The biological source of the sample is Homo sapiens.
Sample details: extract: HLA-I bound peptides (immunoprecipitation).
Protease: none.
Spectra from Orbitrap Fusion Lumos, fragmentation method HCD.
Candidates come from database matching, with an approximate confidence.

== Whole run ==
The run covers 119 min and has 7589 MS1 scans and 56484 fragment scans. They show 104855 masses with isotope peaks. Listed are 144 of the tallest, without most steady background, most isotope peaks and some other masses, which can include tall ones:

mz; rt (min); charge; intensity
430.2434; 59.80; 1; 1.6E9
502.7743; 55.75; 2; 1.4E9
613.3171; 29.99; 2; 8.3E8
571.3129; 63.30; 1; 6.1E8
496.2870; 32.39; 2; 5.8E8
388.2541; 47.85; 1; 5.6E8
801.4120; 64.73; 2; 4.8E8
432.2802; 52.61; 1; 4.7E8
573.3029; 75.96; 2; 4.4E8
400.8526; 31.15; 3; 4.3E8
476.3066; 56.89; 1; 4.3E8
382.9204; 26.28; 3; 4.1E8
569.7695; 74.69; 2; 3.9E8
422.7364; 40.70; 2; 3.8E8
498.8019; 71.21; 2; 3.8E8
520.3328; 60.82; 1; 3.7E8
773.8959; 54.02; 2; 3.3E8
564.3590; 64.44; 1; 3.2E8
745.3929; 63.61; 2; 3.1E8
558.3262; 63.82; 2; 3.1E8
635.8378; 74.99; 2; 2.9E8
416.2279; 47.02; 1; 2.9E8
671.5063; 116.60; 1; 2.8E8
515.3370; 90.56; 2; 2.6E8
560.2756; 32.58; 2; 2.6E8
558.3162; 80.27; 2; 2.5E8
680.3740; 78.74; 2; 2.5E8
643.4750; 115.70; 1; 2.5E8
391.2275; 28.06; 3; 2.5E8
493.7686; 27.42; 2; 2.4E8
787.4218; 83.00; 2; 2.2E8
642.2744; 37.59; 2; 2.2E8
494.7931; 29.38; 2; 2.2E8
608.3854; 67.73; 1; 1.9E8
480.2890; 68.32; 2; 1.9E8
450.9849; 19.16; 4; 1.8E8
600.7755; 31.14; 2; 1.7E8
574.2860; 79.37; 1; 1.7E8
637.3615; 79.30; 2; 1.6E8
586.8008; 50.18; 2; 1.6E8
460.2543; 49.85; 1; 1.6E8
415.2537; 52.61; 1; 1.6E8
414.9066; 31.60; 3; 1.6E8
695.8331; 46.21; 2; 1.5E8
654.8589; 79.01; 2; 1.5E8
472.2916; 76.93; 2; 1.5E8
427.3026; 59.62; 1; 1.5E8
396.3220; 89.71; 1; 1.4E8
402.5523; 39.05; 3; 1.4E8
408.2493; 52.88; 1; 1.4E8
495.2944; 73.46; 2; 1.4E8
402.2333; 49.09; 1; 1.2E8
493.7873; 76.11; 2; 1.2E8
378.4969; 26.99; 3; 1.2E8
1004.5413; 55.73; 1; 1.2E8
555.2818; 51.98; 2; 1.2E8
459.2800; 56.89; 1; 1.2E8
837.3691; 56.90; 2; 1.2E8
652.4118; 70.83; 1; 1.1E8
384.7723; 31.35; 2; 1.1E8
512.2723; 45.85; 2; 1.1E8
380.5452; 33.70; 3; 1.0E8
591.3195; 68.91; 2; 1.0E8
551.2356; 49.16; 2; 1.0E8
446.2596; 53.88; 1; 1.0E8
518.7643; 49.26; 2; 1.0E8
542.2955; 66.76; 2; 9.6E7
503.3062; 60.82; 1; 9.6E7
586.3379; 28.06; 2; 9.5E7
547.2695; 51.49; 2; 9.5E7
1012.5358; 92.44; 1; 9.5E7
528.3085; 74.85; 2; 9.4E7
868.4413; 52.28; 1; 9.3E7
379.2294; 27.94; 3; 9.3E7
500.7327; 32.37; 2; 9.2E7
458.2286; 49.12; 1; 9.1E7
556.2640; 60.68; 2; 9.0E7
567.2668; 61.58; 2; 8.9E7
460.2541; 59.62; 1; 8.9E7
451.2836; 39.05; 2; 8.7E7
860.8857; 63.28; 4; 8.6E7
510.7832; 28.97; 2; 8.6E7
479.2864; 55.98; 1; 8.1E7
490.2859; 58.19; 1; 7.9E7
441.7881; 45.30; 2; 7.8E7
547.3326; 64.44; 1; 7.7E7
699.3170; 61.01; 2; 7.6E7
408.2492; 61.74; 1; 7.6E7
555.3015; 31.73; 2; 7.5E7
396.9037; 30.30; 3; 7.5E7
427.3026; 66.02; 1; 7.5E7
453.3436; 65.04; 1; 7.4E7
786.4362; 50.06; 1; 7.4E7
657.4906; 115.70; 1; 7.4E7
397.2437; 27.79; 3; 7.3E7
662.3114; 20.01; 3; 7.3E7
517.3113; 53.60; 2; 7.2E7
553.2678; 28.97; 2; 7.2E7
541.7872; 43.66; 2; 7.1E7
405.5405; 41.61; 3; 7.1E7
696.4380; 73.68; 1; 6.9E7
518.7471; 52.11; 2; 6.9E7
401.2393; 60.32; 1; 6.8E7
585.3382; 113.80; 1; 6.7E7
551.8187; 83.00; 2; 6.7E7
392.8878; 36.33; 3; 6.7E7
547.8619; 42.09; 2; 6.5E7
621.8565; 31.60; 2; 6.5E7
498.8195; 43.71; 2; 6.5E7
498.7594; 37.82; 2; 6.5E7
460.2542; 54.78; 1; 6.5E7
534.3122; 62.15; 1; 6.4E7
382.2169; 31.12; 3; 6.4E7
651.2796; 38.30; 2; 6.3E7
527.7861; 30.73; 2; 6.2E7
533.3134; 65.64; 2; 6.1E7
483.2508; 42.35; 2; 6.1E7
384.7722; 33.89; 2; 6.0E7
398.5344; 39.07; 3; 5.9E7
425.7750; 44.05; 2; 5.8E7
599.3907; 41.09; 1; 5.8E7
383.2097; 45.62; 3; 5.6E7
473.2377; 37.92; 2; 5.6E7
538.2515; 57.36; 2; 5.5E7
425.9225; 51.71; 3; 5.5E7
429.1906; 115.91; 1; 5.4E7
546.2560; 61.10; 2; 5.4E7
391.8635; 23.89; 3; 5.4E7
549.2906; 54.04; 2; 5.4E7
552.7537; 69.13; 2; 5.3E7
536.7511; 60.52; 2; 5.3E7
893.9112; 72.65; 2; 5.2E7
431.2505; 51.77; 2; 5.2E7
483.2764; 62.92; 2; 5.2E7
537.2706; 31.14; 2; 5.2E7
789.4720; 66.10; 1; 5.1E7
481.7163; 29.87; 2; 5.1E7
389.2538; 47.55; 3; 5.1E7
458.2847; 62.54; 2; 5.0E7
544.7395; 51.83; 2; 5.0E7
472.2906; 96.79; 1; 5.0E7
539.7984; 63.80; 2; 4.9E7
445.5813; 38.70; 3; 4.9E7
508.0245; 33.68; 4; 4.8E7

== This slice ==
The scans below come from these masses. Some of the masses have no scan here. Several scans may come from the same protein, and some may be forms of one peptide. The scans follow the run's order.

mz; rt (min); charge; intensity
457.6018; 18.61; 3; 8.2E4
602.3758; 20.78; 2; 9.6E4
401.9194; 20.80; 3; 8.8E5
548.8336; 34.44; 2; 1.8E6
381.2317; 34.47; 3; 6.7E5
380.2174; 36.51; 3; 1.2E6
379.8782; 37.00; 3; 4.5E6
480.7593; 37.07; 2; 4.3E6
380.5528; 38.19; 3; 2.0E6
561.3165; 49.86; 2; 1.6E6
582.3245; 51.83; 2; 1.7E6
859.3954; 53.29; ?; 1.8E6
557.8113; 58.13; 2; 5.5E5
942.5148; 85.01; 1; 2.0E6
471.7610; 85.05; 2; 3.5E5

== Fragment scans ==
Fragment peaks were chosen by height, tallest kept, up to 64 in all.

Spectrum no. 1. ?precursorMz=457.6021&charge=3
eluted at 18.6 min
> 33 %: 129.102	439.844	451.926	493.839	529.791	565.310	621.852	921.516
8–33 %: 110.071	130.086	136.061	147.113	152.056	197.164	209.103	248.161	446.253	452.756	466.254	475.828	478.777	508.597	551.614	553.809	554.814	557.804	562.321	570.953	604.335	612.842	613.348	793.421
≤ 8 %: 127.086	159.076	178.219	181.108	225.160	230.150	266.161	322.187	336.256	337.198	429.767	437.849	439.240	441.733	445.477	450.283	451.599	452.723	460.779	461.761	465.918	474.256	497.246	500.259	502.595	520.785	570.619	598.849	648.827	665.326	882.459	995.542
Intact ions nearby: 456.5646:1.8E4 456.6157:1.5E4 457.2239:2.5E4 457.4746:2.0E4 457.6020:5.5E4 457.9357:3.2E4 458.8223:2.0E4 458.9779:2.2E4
Suggested sequence: KLAHKYRPETK (confidence 99%)
Annotation:
* 129.102 = y1-18
* 621.852 = y10^2
* 451.926 = prec-17^3
* 529.791 = y8^2
* 565.310 = y9^2
* 921.516 = y7
* 793.421 = y6
* 248.161 = y2
* 110.071 = immonium H
* 147.113 = y1
* 209.103 = int AH
* 562.321 = b9^2
* 604.335 = b10-17^2
* 612.842 = b10^2
* 130.086 = y1-17
* 553.809 = b9-17^2
* 450.283 = b4
* 322.187 = int LAH
* 337.198 = int AHK
* 500.259 = int AHKY
* 181.108 = int AH-28
* 474.256 = y4
* 230.150 = y2-18
* 266.161 = int HK
* 451.599 = prec-18^3
* 520.785 = y8-18^2
* 225.160 = b2-17

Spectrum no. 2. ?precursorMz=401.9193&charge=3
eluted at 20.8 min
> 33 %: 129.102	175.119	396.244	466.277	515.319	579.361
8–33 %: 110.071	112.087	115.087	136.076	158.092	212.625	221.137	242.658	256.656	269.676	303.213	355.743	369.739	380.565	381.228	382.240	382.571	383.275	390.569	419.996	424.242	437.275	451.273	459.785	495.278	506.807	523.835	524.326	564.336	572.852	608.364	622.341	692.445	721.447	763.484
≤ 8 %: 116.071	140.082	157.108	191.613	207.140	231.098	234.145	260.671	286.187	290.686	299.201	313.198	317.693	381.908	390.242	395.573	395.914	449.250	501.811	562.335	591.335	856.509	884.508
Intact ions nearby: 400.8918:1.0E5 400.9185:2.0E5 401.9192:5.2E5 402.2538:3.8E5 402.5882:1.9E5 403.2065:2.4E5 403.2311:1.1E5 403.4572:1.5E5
Suggested sequence: RQRAILYKR (confidence 99%)
Annotation:
* 396.244 = prec-17^3
* 175.119 = y1
* 515.319 = b8^2
* 579.361 = y4
* 466.277 = y3
* 495.278 = b4-17
* 524.326 = y8^2
* 608.364 = b5-17
* 763.484 = y6
* 136.076 = immonium Y
* 221.137 = b3^2
* 721.447 = b6-17
* 424.242 = b3-17
* 692.445 = y5
* 451.273 = b7^2
* 506.807 = b8-17^2
* 112.087 = immonium R-17
* 303.213 = y2
* 212.625 = b3-17^2
* 369.739 = b6^2
* 158.092 = y1-17
* 256.656 = b4^2
* 884.508 = b7-17
* 157.108 = y1-18
* 286.187 = y2-17
* 395.914 = prec-18^3
* 390.242 = int ILY
* 562.335 = y4-17
* 313.198 = b5^2
* 449.250 = y3-17

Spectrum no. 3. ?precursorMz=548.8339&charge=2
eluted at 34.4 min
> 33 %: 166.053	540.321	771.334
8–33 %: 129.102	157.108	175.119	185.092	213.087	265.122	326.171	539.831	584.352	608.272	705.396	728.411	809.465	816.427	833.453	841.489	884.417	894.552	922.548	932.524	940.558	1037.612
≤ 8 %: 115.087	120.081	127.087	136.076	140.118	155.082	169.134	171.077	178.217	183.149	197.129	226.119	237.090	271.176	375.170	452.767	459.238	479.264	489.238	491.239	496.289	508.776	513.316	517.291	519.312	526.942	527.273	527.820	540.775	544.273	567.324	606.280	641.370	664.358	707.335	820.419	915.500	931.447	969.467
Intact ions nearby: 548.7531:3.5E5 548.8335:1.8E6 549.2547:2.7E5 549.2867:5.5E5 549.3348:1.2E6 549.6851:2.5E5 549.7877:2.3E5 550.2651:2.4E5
Suggested sequence: RVLSQPQLR (confidence 99%)
Annotation:
* 540.321 = prec-17^2
* 584.352 = b5
* 940.558 = y8
* 175.119 = y1
* 922.548 = b8
* 841.489 = y7
* 809.465 = b7
* 894.552 = a8
* 539.831 = prec-18^2
* 728.411 = y6
* 157.108 = y1-18
* 496.289 = y4-17
* 513.316 = y4
* 271.176 = y2-17
* 567.324 = b5-17
* 641.370 = y5
* 452.767 = b8-18^2
Likely co-fragmented peptide: DPLYKENAM(ox), charge 2, m/z 548.75; its peaks: y1 166.053, b2 213.087, y2 237.090, b3 326.171, b4 489.238, y5 608.272, y6 771.334, y7 884.417, b8 931.447

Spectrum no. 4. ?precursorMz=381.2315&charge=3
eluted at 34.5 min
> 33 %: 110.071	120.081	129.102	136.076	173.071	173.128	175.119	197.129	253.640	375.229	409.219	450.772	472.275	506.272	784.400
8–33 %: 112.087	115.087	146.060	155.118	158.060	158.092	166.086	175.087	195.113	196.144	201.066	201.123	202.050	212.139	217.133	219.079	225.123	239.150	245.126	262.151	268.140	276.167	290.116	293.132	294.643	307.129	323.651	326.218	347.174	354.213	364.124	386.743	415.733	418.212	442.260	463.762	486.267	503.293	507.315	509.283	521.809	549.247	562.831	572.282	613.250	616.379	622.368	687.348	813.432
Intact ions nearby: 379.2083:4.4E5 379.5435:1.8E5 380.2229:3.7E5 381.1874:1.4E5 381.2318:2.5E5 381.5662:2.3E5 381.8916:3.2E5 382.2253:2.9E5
Suggested sequence: QLQRLQVTR (confidence 99%)
Annotation:
* 175.119 = y1
* 450.772 = y7^2
* 386.743 = y6^2
* 509.283 = b4-17
* 486.267 = y4-17
* 507.315 = y8^2
* 442.260 = y7-17^2
* 276.167 = y2
* 503.293 = y4
* 616.379 = y5
* 158.092 = y1-17
* 112.087 = immonium R-17
* 622.368 = b5-17
* 225.123 = b2-17

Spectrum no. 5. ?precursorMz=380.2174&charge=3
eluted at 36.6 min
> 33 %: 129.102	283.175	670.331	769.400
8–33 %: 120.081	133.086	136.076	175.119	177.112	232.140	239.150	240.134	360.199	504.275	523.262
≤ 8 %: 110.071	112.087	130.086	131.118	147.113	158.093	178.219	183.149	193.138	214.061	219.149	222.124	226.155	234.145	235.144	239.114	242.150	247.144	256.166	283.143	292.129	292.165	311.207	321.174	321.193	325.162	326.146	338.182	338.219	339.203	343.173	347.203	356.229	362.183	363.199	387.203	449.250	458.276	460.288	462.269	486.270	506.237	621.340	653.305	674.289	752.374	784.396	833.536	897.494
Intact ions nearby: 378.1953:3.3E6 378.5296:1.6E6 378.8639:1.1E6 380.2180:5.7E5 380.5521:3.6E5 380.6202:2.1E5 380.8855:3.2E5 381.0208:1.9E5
Suggested sequence: IQKVFYQGR (confidence 99%)
Annotation:
* 670.331 = y5
* 769.400 = y6
* 523.262 = y4
* 136.076 = immonium Y
* 360.199 = y3
* 120.081 = immonium F
* 232.140 = y2
* 175.119 = y1
* 177.112 = b3-17^2
* 343.173 = y3-17
* 653.305 = y5-17
* 356.229 = int QKV
* 242.150 = b2
* 158.093 = y1-17
* 449.250 = y7^2
* 752.374 = y6-17
* 506.237 = y4-17
* 112.087 = immonium R-17
* 897.494 = y7
* 226.155 = b4-18^2

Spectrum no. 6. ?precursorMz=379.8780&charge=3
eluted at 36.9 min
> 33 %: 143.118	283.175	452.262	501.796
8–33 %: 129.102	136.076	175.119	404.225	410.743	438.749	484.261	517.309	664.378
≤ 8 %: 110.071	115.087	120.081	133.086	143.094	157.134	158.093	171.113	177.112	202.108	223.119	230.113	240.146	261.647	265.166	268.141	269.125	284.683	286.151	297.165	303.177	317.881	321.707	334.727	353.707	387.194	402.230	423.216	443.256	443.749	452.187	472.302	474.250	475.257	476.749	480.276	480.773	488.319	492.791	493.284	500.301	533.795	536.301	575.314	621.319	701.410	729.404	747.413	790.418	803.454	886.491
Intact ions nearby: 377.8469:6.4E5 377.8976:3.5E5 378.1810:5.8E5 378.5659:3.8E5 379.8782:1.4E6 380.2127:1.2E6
Suggested sequence: AVM(ox)RFLTQR (confidence 99%)
Annotation:
* 452.262 = y7-64^2
* 143.118 = a2
* 501.796 = y8-64^2
* 484.261 = y7^2
* 404.225 = y3
* 175.119 = y1
* 664.378 = y5
* 517.309 = y4
* 410.743 = y6^2
* 533.795 = y8^2
* 303.177 = y2
* 171.113 = b2
* 120.081 = immonium F
* 475.257 = y7-18^2
* 286.151 = y2-17
* 158.093 = y1-17
* 402.230 = y6-17^2
* 621.319 = b5
* 474.250 = b4
* 803.454 = y6-17
* 387.194 = y3-17

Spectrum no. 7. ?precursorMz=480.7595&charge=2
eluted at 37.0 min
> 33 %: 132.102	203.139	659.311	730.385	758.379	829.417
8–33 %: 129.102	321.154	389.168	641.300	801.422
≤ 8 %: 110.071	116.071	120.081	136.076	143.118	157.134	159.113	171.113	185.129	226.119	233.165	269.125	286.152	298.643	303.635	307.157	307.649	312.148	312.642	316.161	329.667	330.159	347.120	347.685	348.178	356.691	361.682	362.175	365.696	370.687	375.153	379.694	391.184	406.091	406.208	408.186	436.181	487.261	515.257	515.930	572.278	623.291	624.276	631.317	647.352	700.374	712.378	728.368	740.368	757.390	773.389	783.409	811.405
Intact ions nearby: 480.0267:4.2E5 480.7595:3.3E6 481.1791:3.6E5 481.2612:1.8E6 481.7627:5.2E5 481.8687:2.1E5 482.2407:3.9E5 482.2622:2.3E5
Suggested sequence: ERTQGSVAL (confidence 99%)
Annotation:
* 758.379 = b7
* 730.385 = a7
* 829.417 = b8
* 659.311 = b6
* 203.139 = y2
* 132.102 = y1
* 641.300 = b6-18
* 801.422 = a8
* 321.154 = b6-18^2
* 740.368 = b7-18
* 330.159 = b6^2
* 572.278 = b5
* 631.317 = a6
* 370.687 = b7-18^2
* 515.257 = b4
* 171.113 = int VA
* 811.405 = b8-18
* 185.129 = y2-18
* 143.118 = int VA-28
* 286.152 = b2
* 269.125 = b2-17
* 379.694 = b7^2
* 487.261 = a4
* 406.208 = b8-18^2

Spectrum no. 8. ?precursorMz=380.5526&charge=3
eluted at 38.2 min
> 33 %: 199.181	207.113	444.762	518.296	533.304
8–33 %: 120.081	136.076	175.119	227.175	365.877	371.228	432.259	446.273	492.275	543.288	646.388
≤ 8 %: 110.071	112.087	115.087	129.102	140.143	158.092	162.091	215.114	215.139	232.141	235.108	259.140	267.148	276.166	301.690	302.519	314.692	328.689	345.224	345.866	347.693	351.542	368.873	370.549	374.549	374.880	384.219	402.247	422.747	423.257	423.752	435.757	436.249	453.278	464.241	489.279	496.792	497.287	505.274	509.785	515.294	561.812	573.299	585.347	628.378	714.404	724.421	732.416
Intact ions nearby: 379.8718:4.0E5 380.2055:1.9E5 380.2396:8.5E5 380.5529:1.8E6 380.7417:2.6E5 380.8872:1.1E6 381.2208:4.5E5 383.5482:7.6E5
Suggested sequence: SFFRRTLGR (confidence 98%)
Annotation:
* 444.762 = y7-17^2
* 207.113 = a2
* 518.296 = y8-17^2
* 120.081 = immonium F
* 175.119 = y1
* 446.273 = y4
* 371.228 = y6-17^2
* 374.880 = prec-17^3
* 232.141 = y2
* 345.224 = y3
* 374.549 = prec-18^3
* 158.092 = y1-17
* 235.108 = b2
* 112.087 = immonium R-17
* 585.347 = y5-17
* 347.693 = b5^2
* 301.690 = y5^2
* 302.519 = y7^3
* 215.139 = int TL
* 351.542 = y8^3
* 453.278 = y7^2
* 215.114 = y2-17

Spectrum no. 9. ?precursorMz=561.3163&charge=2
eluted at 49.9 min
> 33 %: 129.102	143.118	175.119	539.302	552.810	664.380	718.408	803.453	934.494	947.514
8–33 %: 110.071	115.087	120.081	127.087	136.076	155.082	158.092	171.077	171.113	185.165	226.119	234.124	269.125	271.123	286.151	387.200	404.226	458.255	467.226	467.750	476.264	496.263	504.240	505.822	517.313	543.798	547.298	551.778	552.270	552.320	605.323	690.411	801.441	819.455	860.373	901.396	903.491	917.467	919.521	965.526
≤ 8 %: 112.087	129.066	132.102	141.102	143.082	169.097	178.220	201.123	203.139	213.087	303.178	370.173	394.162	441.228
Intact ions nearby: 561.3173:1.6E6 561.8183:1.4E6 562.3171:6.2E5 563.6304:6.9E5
Relative to scan 6, the neutral mass is about 15.99 Da lighter. The peaks in common include scan 6's b2, y1, y2, y3, y4 and y5. Shifted by that mass, divided by the ion's charge: scan 6's b4 to 458.255, b5 to 605.323, y7^2 to 476.264.
Suggested sequence: AVMRFLTQR (confidence 99%)
Annotation:
* 934.494 = y7-17
* 175.119 = y1
* 143.118 = a2
* 947.514 = b8
* 664.380 = y5
* 718.408 = b6
* 803.453 = y6-17
* 819.455 = b7
* 171.113 = b2
* 120.081 = immonium F
* 404.226 = y3
* 919.521 = a8
* 517.313 = y4
* 458.255 = b4
* 467.750 = y7-17^2
* 286.151 = y2-17
* 387.200 = y3-17
* 158.092 = y1-17
* 476.264 = y7^2
* 690.411 = a6
* 801.441 = b7-18
* 605.323 = b5
* 441.228 = b4-17
* 303.178 = y2
* 112.087 = immonium R-17

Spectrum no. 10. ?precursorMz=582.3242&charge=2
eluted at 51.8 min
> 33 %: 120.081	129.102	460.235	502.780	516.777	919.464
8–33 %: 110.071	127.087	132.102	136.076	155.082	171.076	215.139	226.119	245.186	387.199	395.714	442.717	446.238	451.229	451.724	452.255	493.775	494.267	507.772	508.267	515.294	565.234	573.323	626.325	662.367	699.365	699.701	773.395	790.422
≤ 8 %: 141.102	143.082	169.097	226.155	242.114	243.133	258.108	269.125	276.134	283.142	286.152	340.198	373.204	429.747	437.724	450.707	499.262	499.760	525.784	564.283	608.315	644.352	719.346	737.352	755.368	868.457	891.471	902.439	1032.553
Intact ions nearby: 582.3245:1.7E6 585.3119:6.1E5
Suggested sequence: ERTKFQEIL (confidence 98%)
Annotation:
* 516.777 = b8^2
* 919.464 = b7
* 460.235 = b7^2
* 120.081 = immonium F
* 790.422 = b6
* 508.267 = b8-17^2
* 507.772 = b8-18^2
* 451.724 = b7-17^2
* 451.229 = b7-18^2
* 245.186 = y2
* 132.102 = y1
* 573.323 = prec-18^2
* 515.294 = b4
* 215.139 = int EI-28
* 773.395 = b6-17
* 395.714 = b6^2
* 662.367 = b5
* 387.199 = b3
* 644.352 = b5-18
* 269.125 = b2-17
* 286.152 = b2
* 902.439 = b7-17
* 258.108 = int QE
* 891.471 = a7
* 1032.553 = b8
* 276.134 = int FQ
* 243.133 = int EI

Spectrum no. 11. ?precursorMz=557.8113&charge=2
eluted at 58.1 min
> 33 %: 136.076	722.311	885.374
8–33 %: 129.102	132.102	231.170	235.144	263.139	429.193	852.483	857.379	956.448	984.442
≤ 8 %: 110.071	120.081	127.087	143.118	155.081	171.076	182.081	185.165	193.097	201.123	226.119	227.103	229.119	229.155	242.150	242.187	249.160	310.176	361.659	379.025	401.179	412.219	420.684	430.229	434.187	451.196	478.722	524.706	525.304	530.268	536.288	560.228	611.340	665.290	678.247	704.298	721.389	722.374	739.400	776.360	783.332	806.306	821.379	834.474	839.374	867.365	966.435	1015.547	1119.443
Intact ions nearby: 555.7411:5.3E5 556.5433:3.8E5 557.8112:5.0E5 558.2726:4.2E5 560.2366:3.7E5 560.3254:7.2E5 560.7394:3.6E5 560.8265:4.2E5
Suggested sequence: VYLQTSLKY (confidence 99%)
Annotation:
* 136.076 = immonium Y
* 235.144 = a2
* 852.483 = y7
* 263.139 = b2
* 1015.547 = y8
* 739.400 = y6
* 310.176 = y2
* 611.340 = y5
* 722.374 = y6-17
* 182.081 = y1
* 834.474 = y7-18
* 721.389 = y6-18
* 430.229 = int LQTS

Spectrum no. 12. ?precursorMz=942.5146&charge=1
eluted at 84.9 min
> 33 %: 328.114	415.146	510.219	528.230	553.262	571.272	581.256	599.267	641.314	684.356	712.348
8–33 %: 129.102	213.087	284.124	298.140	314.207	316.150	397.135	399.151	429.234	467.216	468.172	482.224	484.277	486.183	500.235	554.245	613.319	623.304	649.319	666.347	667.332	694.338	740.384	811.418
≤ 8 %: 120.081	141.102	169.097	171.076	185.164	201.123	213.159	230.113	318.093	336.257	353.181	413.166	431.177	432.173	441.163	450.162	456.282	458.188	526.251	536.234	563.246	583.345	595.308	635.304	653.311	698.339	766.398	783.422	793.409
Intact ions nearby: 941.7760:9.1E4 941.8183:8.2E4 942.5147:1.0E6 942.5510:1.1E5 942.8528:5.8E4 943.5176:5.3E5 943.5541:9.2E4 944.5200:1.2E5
Suggested sequence: APDDSLLVL (confidence 90%)
Annotation:
* 328.114 = int PDD
* 571.272 = a6
* 599.267 = b6
* 684.356 = a7
* 581.256 = b6-18
* 641.314 = int PDDSLL
* 415.146 = int PDDS
* 528.230 = int PDDSL
* 712.348 = b7
* 399.151 = b4
* 486.183 = b5
* 468.172 = b5-18
* 694.338 = b7-18
* 314.207 = int SLL
* 298.140 = int DSL-18
* 811.418 = b8
* 316.150 = int DSL
* 284.124 = b3
* 429.234 = int DSLL
* 169.097 = b2
* 458.188 = a5
* 141.102 = a2
* 213.159 = y2-18
* 783.422 = a8
* 318.093 = int DDS
* 793.409 = b8-18
* 431.177 = int DDSL

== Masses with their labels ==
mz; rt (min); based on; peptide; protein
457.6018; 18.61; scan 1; KLAHKYRPETK; RPL7A
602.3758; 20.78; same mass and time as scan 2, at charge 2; RQRAILYKR; RPL7A
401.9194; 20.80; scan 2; RQRAILYKR; RPL7A
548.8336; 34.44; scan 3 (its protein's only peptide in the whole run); RVLSQPQLR; VPS52 (rests on one peptide)
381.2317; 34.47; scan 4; QLQRLQVTR; AOC3
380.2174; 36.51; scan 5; IQKVFYQGR; AOC3
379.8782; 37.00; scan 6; AVM(ox)RFLTQR; AOC3 (or a close relative)
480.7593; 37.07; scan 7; ERTQGSVAL; HAAO
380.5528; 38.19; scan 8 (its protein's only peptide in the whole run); SFFRRTLGR; EPB41L5 (rests on one peptide)
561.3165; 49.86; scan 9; AVMRFLTQR; AOC3 (or a close relative)
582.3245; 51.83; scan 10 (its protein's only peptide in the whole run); ERTKFQEIL; TCP11L2 (rests on one peptide)
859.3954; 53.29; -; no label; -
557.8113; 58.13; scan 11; VYLQTSLKY; A2M
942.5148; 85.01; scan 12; APDDSLLVL; HAAO
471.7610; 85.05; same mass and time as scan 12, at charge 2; APDDSLLVL; HAAO

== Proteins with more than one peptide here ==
- Scans 1 and 2: 2 peptides of Large ribosomal subunit protein eL8 (RPL7A, P62424). These scans cover residues 65-73 and 97-107 of its 266 residues.
- Scans 4, 5, 6 and 9: 3 peptides of Amine oxidase [copper-containing] 3 (AOC3, Q16853). These scans cover residues 70-78, 261-269 and 558-566 of its 763 residues. 1 of the peptides could also come from a close relative.
- Scans 7 and 12: 2 peptides of 3-hydroxyanthranilate 3,4-dioxygenase (HAAO, P46952). These scans cover residues 249-257 and 265-273 of its 286 residues.